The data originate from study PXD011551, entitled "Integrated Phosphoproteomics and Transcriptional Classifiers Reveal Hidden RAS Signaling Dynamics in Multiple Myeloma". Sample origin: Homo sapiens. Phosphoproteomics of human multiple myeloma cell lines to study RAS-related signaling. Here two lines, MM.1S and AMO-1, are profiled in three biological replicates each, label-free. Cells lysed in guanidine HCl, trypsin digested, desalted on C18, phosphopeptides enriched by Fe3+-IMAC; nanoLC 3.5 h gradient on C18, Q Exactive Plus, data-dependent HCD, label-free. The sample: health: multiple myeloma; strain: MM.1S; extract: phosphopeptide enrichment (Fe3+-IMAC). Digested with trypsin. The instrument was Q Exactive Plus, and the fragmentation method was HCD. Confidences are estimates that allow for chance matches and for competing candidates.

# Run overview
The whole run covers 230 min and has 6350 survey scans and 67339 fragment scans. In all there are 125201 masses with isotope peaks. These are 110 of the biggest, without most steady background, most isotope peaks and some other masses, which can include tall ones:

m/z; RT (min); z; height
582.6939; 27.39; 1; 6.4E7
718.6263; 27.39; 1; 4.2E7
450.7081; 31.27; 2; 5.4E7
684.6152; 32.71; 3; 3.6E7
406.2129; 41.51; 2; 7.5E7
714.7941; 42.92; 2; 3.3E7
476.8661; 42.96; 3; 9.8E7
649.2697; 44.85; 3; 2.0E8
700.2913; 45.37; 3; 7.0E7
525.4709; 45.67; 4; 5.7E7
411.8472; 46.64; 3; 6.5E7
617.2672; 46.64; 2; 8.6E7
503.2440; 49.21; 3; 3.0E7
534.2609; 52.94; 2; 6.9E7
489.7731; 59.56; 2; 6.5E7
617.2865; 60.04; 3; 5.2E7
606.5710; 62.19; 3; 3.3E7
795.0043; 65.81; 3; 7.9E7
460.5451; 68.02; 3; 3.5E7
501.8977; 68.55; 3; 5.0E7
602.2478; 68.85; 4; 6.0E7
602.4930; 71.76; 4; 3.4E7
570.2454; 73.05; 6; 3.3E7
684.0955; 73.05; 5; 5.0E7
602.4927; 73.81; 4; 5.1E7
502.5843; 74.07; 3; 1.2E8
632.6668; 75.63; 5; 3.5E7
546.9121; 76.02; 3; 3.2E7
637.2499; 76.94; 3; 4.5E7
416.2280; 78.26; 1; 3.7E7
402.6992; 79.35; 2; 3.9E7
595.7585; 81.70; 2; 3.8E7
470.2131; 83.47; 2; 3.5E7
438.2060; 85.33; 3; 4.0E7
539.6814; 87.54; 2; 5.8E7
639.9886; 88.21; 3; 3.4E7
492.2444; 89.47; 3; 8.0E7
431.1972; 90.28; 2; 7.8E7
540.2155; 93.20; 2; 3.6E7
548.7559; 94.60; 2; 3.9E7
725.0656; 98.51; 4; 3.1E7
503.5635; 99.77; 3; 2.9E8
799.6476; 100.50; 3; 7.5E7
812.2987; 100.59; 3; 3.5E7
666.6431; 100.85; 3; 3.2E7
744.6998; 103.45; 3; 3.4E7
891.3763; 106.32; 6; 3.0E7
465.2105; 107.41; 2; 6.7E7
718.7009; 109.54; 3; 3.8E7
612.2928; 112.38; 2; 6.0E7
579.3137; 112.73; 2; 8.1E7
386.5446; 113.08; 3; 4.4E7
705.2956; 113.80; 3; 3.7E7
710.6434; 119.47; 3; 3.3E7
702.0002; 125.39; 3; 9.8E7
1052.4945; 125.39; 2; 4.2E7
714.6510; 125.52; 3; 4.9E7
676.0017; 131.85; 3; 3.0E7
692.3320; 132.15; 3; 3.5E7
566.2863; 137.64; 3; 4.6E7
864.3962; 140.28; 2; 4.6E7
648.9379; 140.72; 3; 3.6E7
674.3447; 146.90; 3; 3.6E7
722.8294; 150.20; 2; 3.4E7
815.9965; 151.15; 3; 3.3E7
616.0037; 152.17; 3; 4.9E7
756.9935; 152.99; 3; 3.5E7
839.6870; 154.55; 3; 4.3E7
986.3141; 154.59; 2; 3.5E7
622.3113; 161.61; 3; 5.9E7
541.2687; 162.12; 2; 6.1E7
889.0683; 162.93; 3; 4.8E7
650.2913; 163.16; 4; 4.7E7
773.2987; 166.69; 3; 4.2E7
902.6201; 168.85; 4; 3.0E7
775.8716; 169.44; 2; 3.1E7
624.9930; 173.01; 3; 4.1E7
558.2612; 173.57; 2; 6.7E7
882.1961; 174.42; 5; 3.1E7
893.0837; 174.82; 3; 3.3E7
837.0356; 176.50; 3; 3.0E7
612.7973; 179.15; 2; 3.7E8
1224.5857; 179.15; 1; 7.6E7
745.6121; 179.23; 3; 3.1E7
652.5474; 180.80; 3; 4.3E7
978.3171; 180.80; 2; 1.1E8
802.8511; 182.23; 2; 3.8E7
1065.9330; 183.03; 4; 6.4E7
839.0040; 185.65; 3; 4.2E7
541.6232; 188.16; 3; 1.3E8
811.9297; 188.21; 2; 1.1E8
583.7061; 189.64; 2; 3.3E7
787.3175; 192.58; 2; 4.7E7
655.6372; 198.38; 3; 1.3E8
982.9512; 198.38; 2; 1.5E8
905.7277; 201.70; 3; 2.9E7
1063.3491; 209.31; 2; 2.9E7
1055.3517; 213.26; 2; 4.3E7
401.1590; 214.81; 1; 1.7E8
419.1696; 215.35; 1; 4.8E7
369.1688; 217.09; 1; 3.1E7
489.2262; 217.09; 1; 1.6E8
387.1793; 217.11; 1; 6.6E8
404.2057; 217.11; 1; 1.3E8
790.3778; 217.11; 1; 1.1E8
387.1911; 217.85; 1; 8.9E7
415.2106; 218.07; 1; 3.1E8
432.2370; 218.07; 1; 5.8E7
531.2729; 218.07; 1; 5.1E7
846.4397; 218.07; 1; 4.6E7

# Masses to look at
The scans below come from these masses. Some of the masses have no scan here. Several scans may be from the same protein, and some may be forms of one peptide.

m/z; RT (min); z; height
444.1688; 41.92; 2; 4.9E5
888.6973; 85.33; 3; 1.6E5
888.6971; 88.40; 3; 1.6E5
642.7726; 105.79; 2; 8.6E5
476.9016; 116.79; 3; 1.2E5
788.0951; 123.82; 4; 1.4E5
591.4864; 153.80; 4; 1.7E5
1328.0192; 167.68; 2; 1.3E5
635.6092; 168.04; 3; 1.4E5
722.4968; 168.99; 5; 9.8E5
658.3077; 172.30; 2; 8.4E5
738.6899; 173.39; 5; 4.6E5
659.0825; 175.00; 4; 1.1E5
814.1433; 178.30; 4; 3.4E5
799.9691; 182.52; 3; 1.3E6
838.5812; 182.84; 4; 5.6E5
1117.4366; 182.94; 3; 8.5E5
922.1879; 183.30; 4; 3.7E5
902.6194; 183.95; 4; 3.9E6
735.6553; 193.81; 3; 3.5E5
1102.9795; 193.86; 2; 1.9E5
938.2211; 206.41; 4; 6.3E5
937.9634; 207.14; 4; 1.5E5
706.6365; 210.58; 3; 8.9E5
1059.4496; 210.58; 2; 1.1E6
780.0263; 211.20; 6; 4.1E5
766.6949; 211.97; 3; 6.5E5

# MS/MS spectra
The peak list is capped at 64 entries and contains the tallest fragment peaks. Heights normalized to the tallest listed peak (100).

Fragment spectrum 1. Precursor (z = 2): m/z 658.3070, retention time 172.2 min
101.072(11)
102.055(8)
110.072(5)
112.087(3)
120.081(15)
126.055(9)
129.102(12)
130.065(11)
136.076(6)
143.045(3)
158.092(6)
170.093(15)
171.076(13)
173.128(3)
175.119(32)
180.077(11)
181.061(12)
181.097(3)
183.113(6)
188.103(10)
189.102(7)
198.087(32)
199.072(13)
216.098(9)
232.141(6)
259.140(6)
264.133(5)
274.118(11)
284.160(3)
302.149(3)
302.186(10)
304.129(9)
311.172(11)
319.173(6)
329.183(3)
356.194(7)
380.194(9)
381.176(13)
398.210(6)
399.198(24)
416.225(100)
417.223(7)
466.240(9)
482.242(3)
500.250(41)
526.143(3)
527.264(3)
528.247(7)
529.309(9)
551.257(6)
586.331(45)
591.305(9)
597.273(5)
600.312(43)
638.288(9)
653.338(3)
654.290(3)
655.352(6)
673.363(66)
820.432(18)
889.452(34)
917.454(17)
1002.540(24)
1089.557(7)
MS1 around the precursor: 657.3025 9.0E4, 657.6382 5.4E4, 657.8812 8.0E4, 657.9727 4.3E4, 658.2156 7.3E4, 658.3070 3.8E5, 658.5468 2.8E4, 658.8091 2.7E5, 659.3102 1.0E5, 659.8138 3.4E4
Sequence: QSIS(ph)FSGLPSGR
Reliability: 99%
Runners-up: nothing close
Protein: mRNA decay activator protein ZFP36 (ZFP36, P26651)
Ions assigned:
mz,ion
416.225,y4
673.363,y7
586.331,y6
889.452,y9-H3PO4
175.119,y1
198.087,b2-H2O
1002.540,y10-H3PO4
399.198,y4-NH3
820.432,y8
120.081,immonium F
199.072,b2-NH3
101.072,a1
311.172,b3-H2O
188.103,a2
529.309,y5
216.098,b2
158.092,y1-NH3
319.173,y3
232.141,y2
655.352,y7-H2O
112.087,immonium R-NH3
329.183,b3
302.149,y3-NH3

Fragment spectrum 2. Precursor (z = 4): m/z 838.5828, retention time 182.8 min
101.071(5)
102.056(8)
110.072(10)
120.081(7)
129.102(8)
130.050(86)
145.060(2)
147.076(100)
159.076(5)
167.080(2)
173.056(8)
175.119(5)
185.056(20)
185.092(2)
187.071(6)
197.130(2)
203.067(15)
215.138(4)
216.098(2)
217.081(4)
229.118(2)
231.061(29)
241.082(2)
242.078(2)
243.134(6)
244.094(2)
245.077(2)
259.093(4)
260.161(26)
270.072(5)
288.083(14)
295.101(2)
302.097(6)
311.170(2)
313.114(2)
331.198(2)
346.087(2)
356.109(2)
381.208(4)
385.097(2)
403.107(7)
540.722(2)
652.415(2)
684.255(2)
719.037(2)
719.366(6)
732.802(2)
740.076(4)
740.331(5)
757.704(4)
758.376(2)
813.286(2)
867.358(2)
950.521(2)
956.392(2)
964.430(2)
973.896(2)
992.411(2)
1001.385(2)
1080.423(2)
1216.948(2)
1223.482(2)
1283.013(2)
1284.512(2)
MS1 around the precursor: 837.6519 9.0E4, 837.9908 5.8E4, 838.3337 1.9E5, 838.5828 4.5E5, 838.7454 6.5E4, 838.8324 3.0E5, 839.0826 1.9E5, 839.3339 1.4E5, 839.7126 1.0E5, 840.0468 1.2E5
Sequence: DDGDEEGLLTHSEEELEHS(ph)QDTDADDGALQ as its M+1 isotope
Reliability: 40%
Runners-up: DDGDEEGLLTHSEEELEHSQDT(ph)DADDGALQ as its M+1 isotope (confidence 20%); DDGDEEGLLTHS(ph)EEELEHSQDTDADDGALQ as its M+1 isotope (confidence 20%); DDGDEEGLLT(ph)HSEEELEHSQDTDADDGALQ as its M+1 isotope (confidence 10%)
Protein: RNA-binding protein Raly (RALY, Q9UKM9)
Ions assigned for the leading candidate:
mz,ion
147.076,y1
130.050,y1-NH3
231.061,b2
260.161,y2
203.067,a2
288.083,b3
110.072,immonium H
102.056,immonium E
173.056,DG internal
403.107,b4
302.097,GDE internal
187.071,EG internal
243.134,y2-NH3
159.076,EG-CO internal
101.071,immonium Q
270.072,b3-H2O
259.093,EE internal
215.138,LT internal
217.081,SE internal
245.077,DE internal
385.097,b4-H2O
813.286,b8-H2O
216.098,QD-CO internal
145.060,DG-CO internal
244.094,QD internal
241.082,EE-H2O internal
331.198,y3
197.130,LT-H2O internal
992.411,y18-H3PO4++

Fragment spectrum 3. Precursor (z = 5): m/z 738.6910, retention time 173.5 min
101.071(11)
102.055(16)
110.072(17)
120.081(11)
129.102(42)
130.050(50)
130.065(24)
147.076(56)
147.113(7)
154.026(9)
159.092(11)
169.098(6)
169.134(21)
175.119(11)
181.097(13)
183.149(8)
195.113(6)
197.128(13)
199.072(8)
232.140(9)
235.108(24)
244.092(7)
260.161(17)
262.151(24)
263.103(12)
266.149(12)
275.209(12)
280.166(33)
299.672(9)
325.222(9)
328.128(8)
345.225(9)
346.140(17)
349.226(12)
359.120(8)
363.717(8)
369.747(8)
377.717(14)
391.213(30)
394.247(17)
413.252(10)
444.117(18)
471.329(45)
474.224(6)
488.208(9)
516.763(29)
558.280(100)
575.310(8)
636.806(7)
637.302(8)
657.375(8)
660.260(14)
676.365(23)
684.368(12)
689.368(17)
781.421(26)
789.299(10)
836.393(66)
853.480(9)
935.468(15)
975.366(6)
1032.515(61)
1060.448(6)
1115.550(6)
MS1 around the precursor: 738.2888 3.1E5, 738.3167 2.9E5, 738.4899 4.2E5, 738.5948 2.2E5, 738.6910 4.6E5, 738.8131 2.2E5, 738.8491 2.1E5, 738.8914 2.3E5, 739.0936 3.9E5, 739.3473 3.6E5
Sequence: TRDDGDEEGLLT(ph)HS(ph)EEELEHSQDTDADDGALQ as its M+2 isotope
Reliability: 20%
Runners-up: TRDDGDEEGLLTHS(ph)EEELEHS(ph)QDTDADDGALQ as its M+2 isotope (confidence 15%); TRDDGDEEGLLT(ph)HSEEELEHS(ph)QDTDADDGALQ as its M+2 isotope (confidence 10%); TRDDGDEEGLLTHS(ph)EEELEHSQDT(ph)DADDGALQ as its M+2 isotope (confidence 5%)
Protein: RNA-binding protein Raly (RALY, Q9UKM9), if the peptide is right
Ions assigned for the leading candidate:
mz,ion
147.076,y1
130.050,y1-NH3
110.072,immonium H
260.161,y2
102.055,immonium E
660.260,b6
101.071,immonium Q
789.299,b7
488.208,b4
975.366,b9

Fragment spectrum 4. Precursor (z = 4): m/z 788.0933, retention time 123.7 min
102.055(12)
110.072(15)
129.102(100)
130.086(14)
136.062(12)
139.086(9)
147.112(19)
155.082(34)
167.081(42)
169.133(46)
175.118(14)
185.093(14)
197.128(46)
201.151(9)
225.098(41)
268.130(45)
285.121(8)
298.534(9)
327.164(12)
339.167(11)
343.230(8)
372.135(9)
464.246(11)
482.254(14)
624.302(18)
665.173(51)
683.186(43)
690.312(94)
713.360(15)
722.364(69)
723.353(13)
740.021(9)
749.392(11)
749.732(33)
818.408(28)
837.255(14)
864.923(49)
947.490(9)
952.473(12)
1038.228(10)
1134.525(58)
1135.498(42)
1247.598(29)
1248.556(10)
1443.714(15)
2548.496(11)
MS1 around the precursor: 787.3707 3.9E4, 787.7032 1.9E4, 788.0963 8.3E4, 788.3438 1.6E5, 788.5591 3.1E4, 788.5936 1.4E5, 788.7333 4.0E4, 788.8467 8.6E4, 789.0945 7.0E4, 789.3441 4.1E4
Sequence: SHM(ox)S(ph)GSPGPGGSNTAPSTPVIGGSDKPGMEEK
Reliability: 50%
Runners-up: SHM(ox)SGS(ph)PGPGGSNTAPSTPVIGGSDKPGMEEK (confidence 40%)
Protein: Extended synaptotagmin-2 (ESYT2, A0FGR8)
Ions assigned for the leading candidate:
mz,ion
129.102,y1-H2O
690.312,y6
722.364,y14++
1134.525,y11
665.173,b6-H2O
864.923,y17++
197.128,PV internal
169.133,PV-CO internal
683.186,b6
167.081,SP-H2O internal
225.098,b2
155.082,PG internal
1247.598,y12
818.408,y7
147.112,y1
624.302,y12++
1443.714,y14
110.072,immonium H
713.360,y14-H2O++
185.093,SP internal
130.086,y1-NH3
837.255,b8
102.055,immonium E
339.167,SPGP internal
372.135,b3

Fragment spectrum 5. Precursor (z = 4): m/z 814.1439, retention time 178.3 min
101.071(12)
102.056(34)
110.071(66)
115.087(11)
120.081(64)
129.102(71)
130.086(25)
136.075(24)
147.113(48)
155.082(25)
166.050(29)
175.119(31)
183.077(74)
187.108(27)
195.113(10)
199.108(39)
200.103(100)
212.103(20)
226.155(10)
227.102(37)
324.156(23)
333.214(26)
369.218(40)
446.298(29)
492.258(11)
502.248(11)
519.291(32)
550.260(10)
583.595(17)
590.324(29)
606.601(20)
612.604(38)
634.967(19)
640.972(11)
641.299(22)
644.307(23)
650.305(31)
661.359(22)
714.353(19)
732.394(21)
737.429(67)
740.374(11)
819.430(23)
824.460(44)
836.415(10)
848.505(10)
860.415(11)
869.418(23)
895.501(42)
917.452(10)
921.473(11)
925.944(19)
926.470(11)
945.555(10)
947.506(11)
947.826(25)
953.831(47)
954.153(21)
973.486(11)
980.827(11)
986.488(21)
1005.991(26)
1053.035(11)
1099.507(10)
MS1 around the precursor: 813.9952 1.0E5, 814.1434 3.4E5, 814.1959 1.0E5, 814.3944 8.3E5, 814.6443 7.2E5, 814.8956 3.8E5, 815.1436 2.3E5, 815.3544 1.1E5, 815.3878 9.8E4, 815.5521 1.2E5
Sequence: AQPPEAGPQGLHDLGRSSS(ph)S(ph)LLASPGHISVK
Reliability: 20%
Runners-up: AQPPEAGPQGLHDLGRS(ph)SSS(ph)LLASPGHISVK (confidence 20%); AQPPEAGPQGLHDLGRSS(ph)SS(ph)LLASPGHISVK (confidence 15%); AQPPEAGPQGLHDLGRS(ph)SS(ph)SLLASPGHISVK (confidence 10%)
Protein: Extended synaptotagmin-2 (ESYT2, A0FGR8), if the peptide is right
Ions assigned for the leading candidate:
mz,ion
200.103,b2
183.077,b2-NH3
129.102,y1-H2O
737.429,y7
110.071,immonium H
147.113,y1
824.460,y8
895.501,y9
369.218,y7++
102.056,immonium E
446.298,y4
333.214,y3
130.086,y1-NH3
324.156,PPE internal
641.299,b13-NH3++
101.071,immonium Q
492.258,PGHIS internal

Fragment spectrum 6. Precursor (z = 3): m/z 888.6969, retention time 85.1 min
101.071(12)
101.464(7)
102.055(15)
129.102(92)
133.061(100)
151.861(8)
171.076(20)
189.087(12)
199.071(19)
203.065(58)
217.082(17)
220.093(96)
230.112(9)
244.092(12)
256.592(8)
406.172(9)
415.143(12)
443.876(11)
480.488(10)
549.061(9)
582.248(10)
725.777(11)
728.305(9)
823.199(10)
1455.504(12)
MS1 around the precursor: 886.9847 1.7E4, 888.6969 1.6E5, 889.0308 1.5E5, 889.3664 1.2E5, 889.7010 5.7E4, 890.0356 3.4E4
Sequence: ESDTKNEVNGTSEDIKS(ph)EGDTQSN
Reliability: 15%
Runners-up: ESDTKNEVNGTS(ph)EDIKSEGDTQSN (confidence 15%); ESDT(ph)KNEVNGTSEDIKSEGDTQSN (confidence 10%); ESDTKNEVNGT(ph)SEDIKSEGDTQSN (confidence 5%)
Protein: Luc7-like protein 3 (LUC7L3, O95232), if the peptide is right
Ions assigned for the leading candidate:
mz,ion
133.061,y1
220.093,y2
203.065,y2-NH3
199.071,b2-H2O
217.082,b2
102.055,a1
244.092,NE internal
189.087,a2
415.143,b4-H2O
101.071,immonium Q
230.112,TQ internal

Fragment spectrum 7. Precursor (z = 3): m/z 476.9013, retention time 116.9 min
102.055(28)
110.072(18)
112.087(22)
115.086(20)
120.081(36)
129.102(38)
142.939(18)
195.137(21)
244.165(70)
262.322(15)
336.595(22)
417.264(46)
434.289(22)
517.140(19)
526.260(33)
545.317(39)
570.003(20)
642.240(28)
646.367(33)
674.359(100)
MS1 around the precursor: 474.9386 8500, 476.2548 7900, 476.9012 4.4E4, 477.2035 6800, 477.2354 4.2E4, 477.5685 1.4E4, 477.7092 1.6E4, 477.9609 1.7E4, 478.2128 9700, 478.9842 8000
Sequence: RFIQELSGSS(ph)PK
Reliability: 55%
Runners-up: RFIQELS(ph)GSSPK (confidence 25%); RFIQELSGS(ph)SPK (confidence 10%)
Protein: Transcription factor AP-4 (TFAP4, Q01664)
Ions assigned for the leading candidate:
mz,ion
674.359,b5
244.165,y2
417.264,b3
545.317,b4
129.102,y1-H2O
120.081,immonium F
646.367,a5
102.055,immonium E
642.240,y6
112.087,immonium R-NH3

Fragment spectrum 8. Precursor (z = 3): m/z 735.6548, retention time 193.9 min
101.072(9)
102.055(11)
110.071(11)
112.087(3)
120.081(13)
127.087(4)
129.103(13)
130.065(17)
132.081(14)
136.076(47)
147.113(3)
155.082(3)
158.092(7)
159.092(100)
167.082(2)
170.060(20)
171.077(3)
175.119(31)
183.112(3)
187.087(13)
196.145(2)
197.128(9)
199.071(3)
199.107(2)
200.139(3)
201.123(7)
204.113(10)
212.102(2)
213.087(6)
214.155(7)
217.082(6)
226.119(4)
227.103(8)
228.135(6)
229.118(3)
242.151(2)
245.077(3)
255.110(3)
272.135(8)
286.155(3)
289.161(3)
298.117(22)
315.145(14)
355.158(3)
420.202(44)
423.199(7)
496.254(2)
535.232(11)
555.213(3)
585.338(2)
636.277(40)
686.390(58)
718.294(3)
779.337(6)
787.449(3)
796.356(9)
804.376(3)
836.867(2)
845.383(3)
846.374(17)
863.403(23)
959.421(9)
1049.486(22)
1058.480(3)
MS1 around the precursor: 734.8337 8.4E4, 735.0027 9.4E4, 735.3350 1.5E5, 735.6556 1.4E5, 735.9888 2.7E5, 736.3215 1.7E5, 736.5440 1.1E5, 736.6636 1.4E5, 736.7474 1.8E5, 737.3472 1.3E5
Sequence: QIANS(ph)QDGYVWQVTDMNR
Reliability: 99%
Runners-up: nothing close
Protein: RNA-binding protein RO60 (RO60, P10155)
Ions assigned:
mz,ion
159.092,immonium W
136.076,immonium Y
420.202,y3
636.277,y5
175.119,y1
863.403,y7
1049.486,y8
846.374,y7-NH3
315.145,WQ internal
535.232,y4
101.072,a1
796.356,b8-H3PO4
959.421,b9-H3PO4
272.135,y2-NH3
214.155,a2
201.123,VT internal
423.199,y7-H2O++
158.092,y1-NH3
217.082,TD internal
228.135,QV internal
200.139,QV-CO internal
1058.480,b10-H3PO4
199.071,TD-H2O internal
183.112,VT-H2O internal
845.383,y7-H2O
289.161,y2
112.087,immonium R-NH3
286.155,VW internal
496.254,b5-H3PO4
242.151,b2

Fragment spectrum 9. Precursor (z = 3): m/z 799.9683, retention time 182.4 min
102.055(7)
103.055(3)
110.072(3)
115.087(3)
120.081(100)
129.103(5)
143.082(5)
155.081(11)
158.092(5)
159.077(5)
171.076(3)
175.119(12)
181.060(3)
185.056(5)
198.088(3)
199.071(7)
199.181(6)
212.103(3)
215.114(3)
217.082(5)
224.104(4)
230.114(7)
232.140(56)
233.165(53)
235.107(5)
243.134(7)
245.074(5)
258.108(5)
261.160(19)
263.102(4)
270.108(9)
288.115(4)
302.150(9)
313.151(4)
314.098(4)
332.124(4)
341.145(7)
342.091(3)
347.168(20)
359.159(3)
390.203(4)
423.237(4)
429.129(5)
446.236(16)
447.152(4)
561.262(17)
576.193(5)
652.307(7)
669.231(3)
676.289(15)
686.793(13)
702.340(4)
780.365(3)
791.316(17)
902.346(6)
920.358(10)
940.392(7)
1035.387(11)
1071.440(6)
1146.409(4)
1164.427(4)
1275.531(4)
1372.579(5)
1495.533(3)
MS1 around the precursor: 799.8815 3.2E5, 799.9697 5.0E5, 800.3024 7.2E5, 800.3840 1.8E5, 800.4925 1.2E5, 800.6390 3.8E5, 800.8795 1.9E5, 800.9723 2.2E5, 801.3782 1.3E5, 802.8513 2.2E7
Sequence: FLESAAADFS(ph)DEDEDDDVDGR
Reliability: 70%
Runners-up: FLES(ph)AAADFSDEDEDDDVDGR (confidence 25%)
Protein: Striatin (STRN, O43815)
Ions assigned for the leading candidate:
mz,ion
120.081,immonium F
232.140,y2
233.165,a2
347.168,y3
261.160,b2
791.316,y7
561.262,y5
446.236,y4
676.289,y6
175.119,y1
1035.387,y9
920.358,y8
243.134,LE internal
230.114,SAA internal
102.055,immonium E
199.071,ES-H2O internal
902.346,y8-H2O
258.108,AAD internal
143.082,AA internal
159.077,SA internal
217.082,ES internal
158.092,y1-NH3
235.107,DF-CO internal
1146.409,y10-H2O
390.203,b3
263.102,DF internal
1164.427,y10
1495.533,y13-H3PO4
359.159,ESAA internal
115.087,AA-CO internal
215.114,y2-NH3
212.103,SAA-H2O internal
Probable second peptide in the scan: IIPGFMC(cam)QGGDFTR [z=2] - y3 423.237, y6 652.307, y7 780.365, y8 940.392, y9 1071.440, y11 1275.531, y12 1372.579

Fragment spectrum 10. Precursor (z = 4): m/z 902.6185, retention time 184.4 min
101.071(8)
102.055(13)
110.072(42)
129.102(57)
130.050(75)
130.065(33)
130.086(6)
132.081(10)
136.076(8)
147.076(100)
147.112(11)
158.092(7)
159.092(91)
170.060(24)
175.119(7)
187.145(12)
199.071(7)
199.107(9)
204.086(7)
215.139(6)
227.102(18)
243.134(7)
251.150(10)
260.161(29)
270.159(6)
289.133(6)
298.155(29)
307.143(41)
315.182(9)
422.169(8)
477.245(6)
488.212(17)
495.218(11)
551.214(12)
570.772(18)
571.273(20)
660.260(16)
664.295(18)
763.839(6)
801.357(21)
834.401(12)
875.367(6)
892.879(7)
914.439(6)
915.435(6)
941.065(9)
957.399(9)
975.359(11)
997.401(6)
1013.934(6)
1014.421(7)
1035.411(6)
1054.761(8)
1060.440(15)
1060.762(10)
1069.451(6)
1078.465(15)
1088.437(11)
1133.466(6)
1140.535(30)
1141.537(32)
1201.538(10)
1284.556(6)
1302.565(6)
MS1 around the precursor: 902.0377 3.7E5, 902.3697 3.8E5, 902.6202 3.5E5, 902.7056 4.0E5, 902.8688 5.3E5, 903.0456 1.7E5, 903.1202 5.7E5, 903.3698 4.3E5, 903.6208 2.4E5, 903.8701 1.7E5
Sequence: TRDDGDEEGLLTHSEEELEHS(ph)QDTDADDGALQ
Reliability: 50%
Runners-up: TRDDGDEEGLLTHSEEELEHSQDT(ph)DADDGALQ (confidence 35%)
Protein: RNA-binding protein Raly (RALY, Q9UKM9)
Ions assigned for the leading candidate:
mz,ion
147.076,y1
130.050,y1-NH3
110.072,immonium H
260.161,y2
488.212,b4
660.260,b6
1078.465,b19++
102.055,immonium E
975.359,b9
1088.437,b10
1201.538,b11
957.399,b17++
101.071,immonium Q
243.134,y2-NH3
892.879,b16++
763.839,b14++
997.401,b26+++
1284.556,b12-H2O
1013.934,b18++
1302.565,b12
1069.451,b19-H2O++

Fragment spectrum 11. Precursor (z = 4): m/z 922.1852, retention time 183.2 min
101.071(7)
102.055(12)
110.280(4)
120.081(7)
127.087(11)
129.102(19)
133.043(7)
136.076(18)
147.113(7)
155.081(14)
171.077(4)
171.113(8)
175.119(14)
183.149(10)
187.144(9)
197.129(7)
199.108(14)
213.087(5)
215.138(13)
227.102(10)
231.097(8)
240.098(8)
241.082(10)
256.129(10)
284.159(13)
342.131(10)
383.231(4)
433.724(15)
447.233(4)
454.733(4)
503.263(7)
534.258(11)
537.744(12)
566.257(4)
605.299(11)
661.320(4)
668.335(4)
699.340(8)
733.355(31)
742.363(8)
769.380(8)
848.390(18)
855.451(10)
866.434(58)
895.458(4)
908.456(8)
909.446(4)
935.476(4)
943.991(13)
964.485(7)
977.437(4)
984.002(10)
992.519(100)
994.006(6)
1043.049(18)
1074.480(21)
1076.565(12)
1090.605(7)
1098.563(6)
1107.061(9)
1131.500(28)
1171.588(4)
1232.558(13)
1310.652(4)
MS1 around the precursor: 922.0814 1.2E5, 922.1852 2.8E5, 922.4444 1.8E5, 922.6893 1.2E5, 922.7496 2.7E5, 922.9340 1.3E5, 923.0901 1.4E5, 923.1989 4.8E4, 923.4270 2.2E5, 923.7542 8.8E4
Sequence: ITS(ph)VSTGNLC(cam)TEEQTPPPRPEAYPIPTQTYTR as its M+1 isotope
Reliability: 45%
Runners-up: ITSVS(ph)TGNLC(cam)TEEQTPPPRPEAYPIPTQTYTR as its M+1 isotope (confidence 30%); ITSVST(ph)GNLC(cam)TEEQTPPPRPEAYPIPTQTYTR as its M+1 isotope (confidence 20%)
Protein: Afadin (AFDN, P55196)
Ions assigned for the leading candidate:
mz,ion
992.519,y17++
866.434,y7
1043.049,y18++
136.076,immonium Y
433.724,y7++
199.108,TP internal
175.119,y1
943.991,y16++
284.159,b3-H3PO4
215.138,b2
1076.565,y9
102.055,immonium E
227.102,PE internal
855.451,b9-H3PO4
984.002,y17-NH3++
187.144,a2
1107.061,y19++
231.097,TE internal
769.380,y6
171.113,TP-CO internal
742.363,b8-H3PO4
101.071,immonium Q
197.129,b2-H2O
133.043,immonium C(cam)
1098.563,y19-NH3++
213.087,TE-H2O internal
668.335,y5
895.458,y15++
383.231,b4-H3PO4
1171.588,y20++
1310.652,y11
935.476,y16-NH3++

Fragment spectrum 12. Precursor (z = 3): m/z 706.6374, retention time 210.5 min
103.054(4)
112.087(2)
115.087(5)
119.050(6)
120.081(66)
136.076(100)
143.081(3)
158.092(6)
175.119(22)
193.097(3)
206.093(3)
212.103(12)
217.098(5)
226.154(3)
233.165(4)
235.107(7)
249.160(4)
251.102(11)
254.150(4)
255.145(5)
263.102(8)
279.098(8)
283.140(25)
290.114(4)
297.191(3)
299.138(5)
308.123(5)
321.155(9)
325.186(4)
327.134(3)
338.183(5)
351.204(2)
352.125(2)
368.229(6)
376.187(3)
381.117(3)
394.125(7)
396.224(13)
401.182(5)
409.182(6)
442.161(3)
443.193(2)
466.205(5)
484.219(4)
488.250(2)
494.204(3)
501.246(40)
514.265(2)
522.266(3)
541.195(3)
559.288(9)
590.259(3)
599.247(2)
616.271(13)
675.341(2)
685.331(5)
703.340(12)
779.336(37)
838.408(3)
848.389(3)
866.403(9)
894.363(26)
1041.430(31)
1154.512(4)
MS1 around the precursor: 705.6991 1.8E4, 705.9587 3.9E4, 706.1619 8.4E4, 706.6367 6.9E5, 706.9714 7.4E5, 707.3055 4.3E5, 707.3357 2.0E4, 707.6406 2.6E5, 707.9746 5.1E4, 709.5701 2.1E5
Sequence: AAS(ph)AIYSGYIFDYDYYR
Reliability: 99%
Runners-up: nothing close
Protein: RNA-binding protein Raly (RALY, Q9UKM9)
Ions assigned:
mz,ion
136.076,immonium Y
120.081,immonium F
501.246,y3
779.336,y5
1041.430,y7
894.363,y6
283.140,b4-H3PO4
175.119,y1
616.271,y4
396.224,b5-H3PO4
703.340,b8-H3PO4
212.103,b3-H3PO4
251.102,YS internal
866.403,b9-H3PO4
559.288,b6-H3PO4
321.155,y2-NH3
263.102,FD internal
279.098,DY internal
394.125,DYD internal
235.107,FD-CO internal
158.092,y1-NH3
308.123,YSG internal
338.183,y2
115.087,a2
299.138,YY-CO internal
466.205,a5
1154.512,y8
484.219,y3-NH3
290.114,YSG-H2O internal
494.204,b5
541.195,FDYD internal
143.081,b2
442.161,YDY internal
381.117,b4
327.134,YY internal
376.187,IFD internal
599.247,y4-NH3
112.087,immonium R-NH3
352.125,S(ph)AI internal

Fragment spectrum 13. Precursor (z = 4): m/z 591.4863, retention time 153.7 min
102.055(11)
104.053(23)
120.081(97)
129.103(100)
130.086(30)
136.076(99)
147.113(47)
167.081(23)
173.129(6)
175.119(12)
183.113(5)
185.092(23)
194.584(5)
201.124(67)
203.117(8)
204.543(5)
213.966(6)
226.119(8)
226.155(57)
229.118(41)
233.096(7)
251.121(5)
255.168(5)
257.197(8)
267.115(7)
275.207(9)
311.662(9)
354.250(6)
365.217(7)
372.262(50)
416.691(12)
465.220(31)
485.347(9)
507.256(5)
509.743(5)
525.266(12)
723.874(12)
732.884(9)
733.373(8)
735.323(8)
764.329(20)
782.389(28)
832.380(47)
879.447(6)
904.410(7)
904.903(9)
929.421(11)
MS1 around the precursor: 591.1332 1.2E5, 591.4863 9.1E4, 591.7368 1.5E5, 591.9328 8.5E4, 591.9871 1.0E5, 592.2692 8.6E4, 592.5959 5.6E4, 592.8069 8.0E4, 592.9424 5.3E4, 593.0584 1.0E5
Sequence: none found

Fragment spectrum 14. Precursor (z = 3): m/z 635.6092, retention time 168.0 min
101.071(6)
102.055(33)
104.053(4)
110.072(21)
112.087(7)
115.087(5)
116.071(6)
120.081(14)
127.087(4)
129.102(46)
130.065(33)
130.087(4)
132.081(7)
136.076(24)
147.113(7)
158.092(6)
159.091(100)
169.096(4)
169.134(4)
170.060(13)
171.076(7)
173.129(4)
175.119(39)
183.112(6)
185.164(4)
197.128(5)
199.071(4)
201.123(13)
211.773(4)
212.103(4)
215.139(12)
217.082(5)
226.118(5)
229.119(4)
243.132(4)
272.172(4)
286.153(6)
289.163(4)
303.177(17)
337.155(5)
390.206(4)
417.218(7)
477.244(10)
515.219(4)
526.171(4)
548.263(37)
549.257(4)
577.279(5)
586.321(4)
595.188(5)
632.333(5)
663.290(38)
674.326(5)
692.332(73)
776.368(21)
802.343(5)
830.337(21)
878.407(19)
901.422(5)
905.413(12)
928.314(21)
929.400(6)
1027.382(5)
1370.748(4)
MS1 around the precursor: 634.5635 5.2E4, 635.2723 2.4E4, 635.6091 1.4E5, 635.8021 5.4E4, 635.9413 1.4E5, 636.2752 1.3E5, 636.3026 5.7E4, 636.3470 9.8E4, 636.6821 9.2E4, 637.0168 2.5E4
Sequence: TDKTMT(ph)ELEIDMNQR
Reliability: 75%
Runners-up: TDKT(ph)MTELEIDMNQR (confidence 25%)
Protein: Ubiquitin carboxyl-terminal hydrolase 5 (USP5, P45974)
Ions assigned for the leading candidate:
mz,ion
175.119,y1
663.290,y5
548.263,y4
102.055,immonium E
776.368,y6
303.177,y2
905.413,y7
417.218,y3
112.087,immonium R-NH3
286.153,y2-NH3
101.071,immonium Q
158.092,y1-NH3
217.082,b2
104.053,immonium M
199.071,b2-H2O

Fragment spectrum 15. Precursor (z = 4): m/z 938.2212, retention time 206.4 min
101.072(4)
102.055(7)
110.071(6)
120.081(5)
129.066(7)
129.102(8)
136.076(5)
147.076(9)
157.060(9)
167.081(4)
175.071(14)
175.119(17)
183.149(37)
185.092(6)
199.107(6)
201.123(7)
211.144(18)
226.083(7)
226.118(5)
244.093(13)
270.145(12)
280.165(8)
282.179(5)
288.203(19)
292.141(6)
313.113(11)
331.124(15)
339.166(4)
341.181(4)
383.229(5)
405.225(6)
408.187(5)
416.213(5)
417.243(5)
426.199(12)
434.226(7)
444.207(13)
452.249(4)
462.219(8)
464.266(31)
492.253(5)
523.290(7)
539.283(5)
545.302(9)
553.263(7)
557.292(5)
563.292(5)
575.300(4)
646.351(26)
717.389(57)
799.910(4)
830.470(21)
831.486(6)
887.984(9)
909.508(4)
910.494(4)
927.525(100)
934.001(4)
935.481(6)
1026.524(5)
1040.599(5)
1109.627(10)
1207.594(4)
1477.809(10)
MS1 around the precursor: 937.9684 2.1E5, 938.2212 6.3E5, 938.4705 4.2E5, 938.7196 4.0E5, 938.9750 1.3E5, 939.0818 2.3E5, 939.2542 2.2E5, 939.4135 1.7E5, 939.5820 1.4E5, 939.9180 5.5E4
Sequence: SSSSLLAS(ph)PGHISVKEPTPSIASDIS(ph)LPIATQELR as its M+1 isotope
Reliability: 40%
Runners-up: SSSSLLASPGHISVKEPT(ph)PSIASDIS(ph)LPIATQELR as its M+1 isotope (confidence 10%); SSSSLLAS(ph)PGHISVKEPT(ph)PSIASDISLPIATQELR as its M+1 isotope (confidence 5%); SSSSLLASPGHIS(ph)VKEPTPSIASDIS(ph)LPIATQELR as its M+1 isotope (confidence 5%)
Protein: Extended synaptotagmin-2 (ESYT2, A0FGR8), if the peptide is right
Ions assigned for the leading candidate:
mz,ion
927.525,y8
717.389,y6
183.149,LP-CO internal
464.266,y8++
830.470,y7
288.203,y2
211.144,LP internal
175.119,y1
331.124,b4-H2O
175.071,b2
444.207,b5-H2O
244.093,b3-H2O
1109.627,y10-H3PO4
545.302,y4
157.060,b2-H2O
147.076,a2
462.219,b5
102.055,immonium E
434.226,a5
201.123,SL internal
110.071,immonium H
185.092,PS internal
199.107,PT internal
292.141,PGH internal
405.225,PGHI internal
282.179,PIA internal
383.229,PIAT internal
417.243,y3
1040.599,y9
557.292,b6-H2O
492.253,PGHIS internal
575.300,b6
167.081,PS-H2O internal
1207.594,y10
101.072,immonium Q
910.494,y8-NH3
909.508,y8-H2O

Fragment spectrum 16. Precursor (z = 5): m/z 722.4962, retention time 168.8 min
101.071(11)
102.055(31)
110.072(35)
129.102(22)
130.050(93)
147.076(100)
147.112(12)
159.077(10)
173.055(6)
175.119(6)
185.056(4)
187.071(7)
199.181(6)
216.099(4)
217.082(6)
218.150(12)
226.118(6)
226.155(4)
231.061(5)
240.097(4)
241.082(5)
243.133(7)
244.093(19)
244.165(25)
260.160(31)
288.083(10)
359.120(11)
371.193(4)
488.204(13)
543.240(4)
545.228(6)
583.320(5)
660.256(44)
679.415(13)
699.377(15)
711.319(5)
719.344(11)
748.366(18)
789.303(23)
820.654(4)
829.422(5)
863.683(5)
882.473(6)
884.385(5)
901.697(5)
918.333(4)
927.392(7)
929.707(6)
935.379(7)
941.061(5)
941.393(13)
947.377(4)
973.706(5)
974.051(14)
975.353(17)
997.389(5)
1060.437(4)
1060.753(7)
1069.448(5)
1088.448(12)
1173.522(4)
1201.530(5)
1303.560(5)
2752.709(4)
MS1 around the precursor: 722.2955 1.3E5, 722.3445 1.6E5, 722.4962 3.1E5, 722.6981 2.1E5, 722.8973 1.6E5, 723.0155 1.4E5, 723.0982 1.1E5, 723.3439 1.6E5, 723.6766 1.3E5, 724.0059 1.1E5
Sequence: TRDDGDEEGLLT(ph)HSEEELEHSQDTDADDGALQ as its M+1 isotope
Reliability: 80%
Runners-up: TRDDGDEEGLLTHS(ph)EEELEHSQDTDADDGALQ as its M+1 isotope (confidence 20%)
Protein: RNA-binding protein Raly (RALY, Q9UKM9)
Ions assigned for the leading candidate:
mz,ion
147.076,y1
130.050,y1-NH3
660.256,b6
110.072,immonium H
102.055,immonium E
260.160,y2
789.303,b7
244.093,QD internal
975.353,b9
488.204,b4
1088.448,b10
359.120,ADDG internal
101.071,immonium Q
159.077,EG-CO internal
288.083,DDG internal
187.071,EG internal
935.379,b24+++
243.133,y2-NH3
173.055,DG internal
545.228,b5
217.082,SE internal
231.061,DD internal
901.697,b23+++
973.706,b25+++
997.389,b17++
1201.530,b11
711.319,b13-H3PO4++
1069.448,b19-H3PO4++
216.099,SQ internal
820.654,b21+++
371.193,y4-NH3
918.333,b8

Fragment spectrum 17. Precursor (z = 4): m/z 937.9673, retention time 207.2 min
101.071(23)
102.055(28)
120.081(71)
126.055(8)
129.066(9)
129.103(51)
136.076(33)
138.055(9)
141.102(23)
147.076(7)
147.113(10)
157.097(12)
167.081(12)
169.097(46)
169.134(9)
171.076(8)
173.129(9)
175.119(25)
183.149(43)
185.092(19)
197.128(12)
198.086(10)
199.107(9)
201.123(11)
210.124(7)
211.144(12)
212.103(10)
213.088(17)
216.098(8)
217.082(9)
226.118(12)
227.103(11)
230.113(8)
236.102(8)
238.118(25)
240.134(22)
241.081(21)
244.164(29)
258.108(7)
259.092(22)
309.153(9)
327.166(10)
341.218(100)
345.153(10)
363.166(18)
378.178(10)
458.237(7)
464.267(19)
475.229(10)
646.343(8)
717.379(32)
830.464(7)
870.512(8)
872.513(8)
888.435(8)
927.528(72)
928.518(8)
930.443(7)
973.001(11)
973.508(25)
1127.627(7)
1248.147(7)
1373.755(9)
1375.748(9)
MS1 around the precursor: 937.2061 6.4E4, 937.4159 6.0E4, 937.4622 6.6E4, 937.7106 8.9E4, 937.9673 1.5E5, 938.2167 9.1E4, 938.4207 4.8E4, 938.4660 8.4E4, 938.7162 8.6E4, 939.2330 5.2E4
Sequence: unidentified

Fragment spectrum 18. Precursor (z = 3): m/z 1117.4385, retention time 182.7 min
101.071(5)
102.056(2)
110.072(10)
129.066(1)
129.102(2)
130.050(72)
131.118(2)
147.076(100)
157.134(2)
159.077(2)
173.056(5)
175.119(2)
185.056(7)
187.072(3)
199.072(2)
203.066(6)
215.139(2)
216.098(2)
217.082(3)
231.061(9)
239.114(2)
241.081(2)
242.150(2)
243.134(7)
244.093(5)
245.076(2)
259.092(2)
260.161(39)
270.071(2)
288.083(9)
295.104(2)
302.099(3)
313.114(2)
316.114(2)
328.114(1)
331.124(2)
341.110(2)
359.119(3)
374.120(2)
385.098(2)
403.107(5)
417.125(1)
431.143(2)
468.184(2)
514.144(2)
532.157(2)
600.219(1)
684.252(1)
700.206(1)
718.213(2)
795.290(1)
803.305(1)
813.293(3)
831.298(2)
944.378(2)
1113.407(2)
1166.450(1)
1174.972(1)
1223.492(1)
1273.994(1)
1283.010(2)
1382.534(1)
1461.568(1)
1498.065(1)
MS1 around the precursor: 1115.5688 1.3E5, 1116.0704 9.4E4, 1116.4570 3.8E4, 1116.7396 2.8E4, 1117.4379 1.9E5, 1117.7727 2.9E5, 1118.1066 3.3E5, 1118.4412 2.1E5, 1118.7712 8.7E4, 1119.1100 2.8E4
Sequence: DDGDEEGLLTHSEEELEHS(ph)QDTDADDGALQ
Reliability: 35%
Runners-up: DDGDEEGLLTHSEEELEHSQDT(ph)DADDGALQ (confidence 20%); DDGDEEGLLTHS(ph)EEELEHSQDTDADDGALQ (confidence 15%); DDGDEEGLLT(ph)HSEEELEHSQDTDADDGALQ (confidence 15%)
Protein: RNA-binding protein Raly (RALY, Q9UKM9)
Ions assigned for the leading candidate:
mz,ion
147.076,y1
130.050,y1-NH3
260.161,y2
110.072,immonium H
231.061,b2
288.083,b3
243.134,y2-NH3
203.066,a2
244.093,QD internal
403.107,b4
173.056,DG internal
101.071,immonium Q
813.293,b8-H2O
359.119,ADDG internal
187.072,EG internal
302.099,GDE internal
217.082,SE internal
245.076,DE internal
532.157,b5
270.071,b3-H2O
242.150,y2-H2O
831.298,b8
102.056,immonium E
259.092,EE internal
216.098,QD-CO internal
718.213,b7
159.077,EG-CO internal
239.114,TH internal
199.072,SE-H2O internal
385.098,b4-H2O
241.081,EE-H2O internal
431.143,GDEE internal
514.144,b5-H2O
316.114,EEG internal
944.378,b9
374.120,DEE internal
215.139,LT internal
700.206,b7-H2O
129.066,y1-H2O
1273.994,b22++
1461.568,b27-H3PO4++
803.305,a8
417.125,DGDE internal

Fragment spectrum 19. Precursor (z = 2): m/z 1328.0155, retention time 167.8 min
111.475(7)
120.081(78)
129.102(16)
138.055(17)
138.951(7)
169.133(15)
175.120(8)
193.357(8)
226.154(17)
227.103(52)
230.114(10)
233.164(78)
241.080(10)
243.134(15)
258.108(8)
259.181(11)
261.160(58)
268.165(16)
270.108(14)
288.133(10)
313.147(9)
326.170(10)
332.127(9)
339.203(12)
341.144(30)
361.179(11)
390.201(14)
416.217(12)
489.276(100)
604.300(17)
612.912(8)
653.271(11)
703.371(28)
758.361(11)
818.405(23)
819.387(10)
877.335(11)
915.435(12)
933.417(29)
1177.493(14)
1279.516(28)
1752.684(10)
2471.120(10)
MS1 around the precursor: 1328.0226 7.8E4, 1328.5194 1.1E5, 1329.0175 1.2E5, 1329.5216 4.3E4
Sequence: FLESAAADFS(ph)DEDEDDDVDGREK
Reliability: 75%
Runners-up: FLES(ph)AAADFSDEDEDDDVDGREK (confidence 15%)
Protein: Striatin (STRN, O43815)
Ions assigned for the leading candidate:
mz,ion
489.276,y4
233.164,a2
120.081,immonium F
261.160,b2
933.417,y8
703.371,y6
818.405,y7
604.300,y5
129.102,y1-H2O
243.134,LE internal
1177.493,y10
390.201,b3
230.114,SAA internal
1752.684,y15-H3PO4
258.108,AAD internal

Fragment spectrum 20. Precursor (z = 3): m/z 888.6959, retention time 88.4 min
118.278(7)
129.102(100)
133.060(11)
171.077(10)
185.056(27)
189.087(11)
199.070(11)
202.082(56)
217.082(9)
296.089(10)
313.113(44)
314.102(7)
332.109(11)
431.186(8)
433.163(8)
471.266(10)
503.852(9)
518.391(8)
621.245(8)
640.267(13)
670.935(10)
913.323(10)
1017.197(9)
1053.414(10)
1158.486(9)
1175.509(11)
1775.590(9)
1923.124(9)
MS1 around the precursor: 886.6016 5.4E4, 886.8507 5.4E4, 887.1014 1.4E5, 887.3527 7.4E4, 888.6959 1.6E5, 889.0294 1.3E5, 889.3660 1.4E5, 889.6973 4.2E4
Sequence: ESDTKNEVNGTSEDIKSEGDTQS(ph)N
Reliability: 50%
Runners-up: ESDTKNEVNGTS(ph)EDIKSEGDTQSN (confidence 15%); ESDTKNEVNGTSEDIKS(ph)EGDTQSN (confidence 10%); ESDTKNEVNGTSEDIKSEGDT(ph)QSN (confidence 5%)
Protein: Luc7-like protein 3 (LUC7L3, O95232), if the peptide is right
Ions assigned for the leading candidate:
mz,ion
202.082,y2-H3PO4
189.087,a2
133.060,y1
199.070,b2-H2O
1175.509,b11
332.109,b3
1158.486,y10
217.082,b2
431.186,y4-H3PO4
433.163,b4
314.102,b3-H2O

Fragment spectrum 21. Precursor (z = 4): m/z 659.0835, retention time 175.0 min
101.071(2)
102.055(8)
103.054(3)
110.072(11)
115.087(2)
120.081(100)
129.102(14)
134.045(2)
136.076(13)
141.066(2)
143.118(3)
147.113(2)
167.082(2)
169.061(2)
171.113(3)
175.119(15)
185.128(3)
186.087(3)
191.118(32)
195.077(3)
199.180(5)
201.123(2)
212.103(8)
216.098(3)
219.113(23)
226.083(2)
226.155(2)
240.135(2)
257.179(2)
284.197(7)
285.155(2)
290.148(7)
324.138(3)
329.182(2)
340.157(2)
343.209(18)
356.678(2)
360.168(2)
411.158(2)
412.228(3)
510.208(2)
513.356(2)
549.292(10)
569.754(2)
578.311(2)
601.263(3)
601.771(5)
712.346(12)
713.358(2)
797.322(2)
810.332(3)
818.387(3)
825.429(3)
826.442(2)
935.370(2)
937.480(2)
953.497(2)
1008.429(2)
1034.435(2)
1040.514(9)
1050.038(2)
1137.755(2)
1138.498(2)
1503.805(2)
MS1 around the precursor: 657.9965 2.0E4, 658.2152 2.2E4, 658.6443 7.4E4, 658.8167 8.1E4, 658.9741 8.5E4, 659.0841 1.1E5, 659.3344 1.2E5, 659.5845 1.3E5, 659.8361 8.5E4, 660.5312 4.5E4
Sequence: FAANPNQNKNVALLSQLYHS(ph)PAR
Reliability: 90%
Runners-up: nothing close
Protein: ELAV-like protein 1 (ELAVL1, Q15717)
Ions assigned:
mz,ion
120.081,immonium F
191.118,a2
219.113,b2
343.209,y3
175.119,y1
136.076,immonium Y
712.346,y6-H3PO4
110.072,immonium H
549.292,y5-H3PO4
1040.514,y9-H3PO4
212.103,NP internal
290.148,b3
284.197,VAL internal
412.228,y4-H3PO4
216.098,SQ internal
143.118,VA-CO internal
810.332,y6
186.087,AN internal
185.128,AL internal
171.113,VA internal
825.429,y7-H3PO4
324.138,y5++
101.071,immonium Q
285.155,NVA internal
329.182,LSQ internal
201.123,LS internal
510.208,y4
953.497,y8-H3PO4
1138.498,y9
1034.435,y8-NH3
569.754,y9++
356.678,y6-H3PO4++
937.480,y16-NH3++

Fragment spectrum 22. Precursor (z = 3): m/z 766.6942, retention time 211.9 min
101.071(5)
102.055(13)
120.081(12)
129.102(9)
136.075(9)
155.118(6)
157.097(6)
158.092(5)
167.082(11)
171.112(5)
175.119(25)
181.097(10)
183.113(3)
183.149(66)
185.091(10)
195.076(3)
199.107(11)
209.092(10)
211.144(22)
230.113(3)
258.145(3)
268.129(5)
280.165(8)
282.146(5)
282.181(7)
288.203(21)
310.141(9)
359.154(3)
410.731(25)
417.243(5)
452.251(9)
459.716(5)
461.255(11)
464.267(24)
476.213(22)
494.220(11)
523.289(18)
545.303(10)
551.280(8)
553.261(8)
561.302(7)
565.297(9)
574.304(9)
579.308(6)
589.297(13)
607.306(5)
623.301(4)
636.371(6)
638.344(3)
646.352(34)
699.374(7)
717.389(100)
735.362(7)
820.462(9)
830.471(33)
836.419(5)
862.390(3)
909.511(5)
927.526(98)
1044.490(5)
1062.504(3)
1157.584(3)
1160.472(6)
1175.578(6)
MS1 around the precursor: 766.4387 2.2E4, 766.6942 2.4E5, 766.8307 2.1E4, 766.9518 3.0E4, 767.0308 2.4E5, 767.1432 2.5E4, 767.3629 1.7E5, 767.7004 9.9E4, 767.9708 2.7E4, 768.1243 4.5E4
Sequence: EPT(ph)PSIASDIS(ph)LPIATQELR
Reliability: 30%
Runners-up: EPT(ph)PSIAS(ph)DISLPIATQELR (confidence 25%); EPTPSIAS(ph)DIS(ph)LPIATQELR (confidence 15%); EPTPS(ph)IASDIS(ph)LPIATQELR (confidence 15%)
Protein: Extended synaptotagmin-2 (ESYT2, A0FGR8)
Ions assigned for the leading candidate:
mz,ion
717.389,y6
927.526,y8
183.149,LP-CO internal
646.352,y5
830.471,y7
175.119,y1
464.267,y8++
211.144,LP internal
288.203,y2
102.055,a1
199.107,a2
494.220,b5-H3PO4
167.082,PS-H2O internal
545.303,y4
185.091,PS internal
209.092,b2-H2O
310.141,b3-H3PO4
699.374,y6-H2O
282.181,PIA internal
157.097,PS-CO internal
101.071,immonium Q
158.092,y1-NH3
607.306,b6-H3PO4
909.511,y8-H2O
417.243,y3
230.113,TQ internal
359.154,TQE internal

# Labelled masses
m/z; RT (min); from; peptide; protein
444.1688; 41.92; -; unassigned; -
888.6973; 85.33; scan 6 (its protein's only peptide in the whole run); ESDTKNEVNGTSEDIKS(ph)EGDTQSN (only a guess); LUC7L3, if the peptide is right (rests on one peptide)
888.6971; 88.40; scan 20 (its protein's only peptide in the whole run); ESDTKNEVNGTSEDIKSEGDTQS(ph)N (uncertain); LUC7L3, if the peptide is right (rests on one peptide)
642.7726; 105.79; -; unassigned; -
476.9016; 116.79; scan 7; RFIQELSGSS(ph)PK (site uncertain); TFAP4
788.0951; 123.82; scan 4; SHM(ox)S(ph)GSPGPGGSNTAPSTPVIGGSDKPGMEEK (site uncertain); ESYT2
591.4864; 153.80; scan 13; unassigned; -
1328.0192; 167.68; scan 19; FLESAAADFS(ph)DEDEDDDVDGREK (site uncertain); STRN
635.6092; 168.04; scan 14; TDKTMT(ph)ELEIDMNQR (site uncertain); USP5
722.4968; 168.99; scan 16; TRDDGDEEGLLT(ph)HSEEELEHSQDTDADDGALQ as its M+1 isotope (site uncertain); RALY
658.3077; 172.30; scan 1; QSIS(ph)FSGLPSGR; ZFP36
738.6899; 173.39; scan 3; TRDDGDEEGLLT(ph)HS(ph)EEELEHSQDTDADDGALQ as its M+2 isotope (only a guess); RALY, if the peptide is right
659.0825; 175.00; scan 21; FAANPNQNKNVALLSQLYHS(ph)PAR; ELAVL1
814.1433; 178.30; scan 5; AQPPEAGPQGLHDLGRSSS(ph)S(ph)LLASPGHISVK (only a guess); ESYT2, if the peptide is right
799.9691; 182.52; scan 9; FLESAAADFS(ph)DEDEDDDVDGR (site uncertain); STRN
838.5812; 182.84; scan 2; DDGDEEGLLTHSEEELEHS(ph)QDTDADDGALQ as its M+1 isotope (site uncertain); RALY
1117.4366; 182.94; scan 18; DDGDEEGLLTHSEEELEHS(ph)QDTDADDGALQ (site uncertain); RALY
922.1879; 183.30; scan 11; ITS(ph)VSTGNLC(cam)TEEQTPPPRPEAYPIPTQTYTR as its M+1 isotope (site uncertain); AFDN
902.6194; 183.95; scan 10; TRDDGDEEGLLTHSEEELEHS(ph)QDTDADDGALQ (site uncertain); RALY
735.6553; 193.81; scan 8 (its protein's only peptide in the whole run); QIANS(ph)QDGYVWQVTDMNR; RO60 (rests on one peptide)
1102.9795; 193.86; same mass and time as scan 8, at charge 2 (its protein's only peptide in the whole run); QIANS(ph)QDGYVWQVTDMNR; RO60 (rests on one peptide)
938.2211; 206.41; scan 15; SSSSLLAS(ph)PGHISVKEPTPSIASDIS(ph)LPIATQELR as its M+1 isotope (only a guess); ESYT2, if the peptide is right
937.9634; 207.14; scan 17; unassigned; -
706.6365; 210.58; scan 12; AAS(ph)AIYSGYIFDYDYYR; RALY
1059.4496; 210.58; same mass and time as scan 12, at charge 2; AAS(ph)AIYSGYIFDYDYYR; RALY
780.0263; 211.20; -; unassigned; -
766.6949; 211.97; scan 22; EPT(ph)PSIASDIS(ph)LPIATQELR (site uncertain); ESYT2

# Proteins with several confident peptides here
- Scans 2, 10, 12, 16 and 18: 3 peptides of RNA-binding protein Raly (RALY, Q9UKM9). These scans cover residues 104-120 and 275-306 of its 306 residues. Scan 3 may belong here too.
- Scans 4 and 22: 2 peptides of Extended synaptotagmin-2 (ESYT2, A0FGR8). These scans cover residues 688-719 and 751-770 of its 921 residues. Scans 5 and 15 may belong here too.
- Scans 9 and 19: 2 peptides of Striatin (STRN, O43815). These scans cover residues 236-258 of its 780 residues.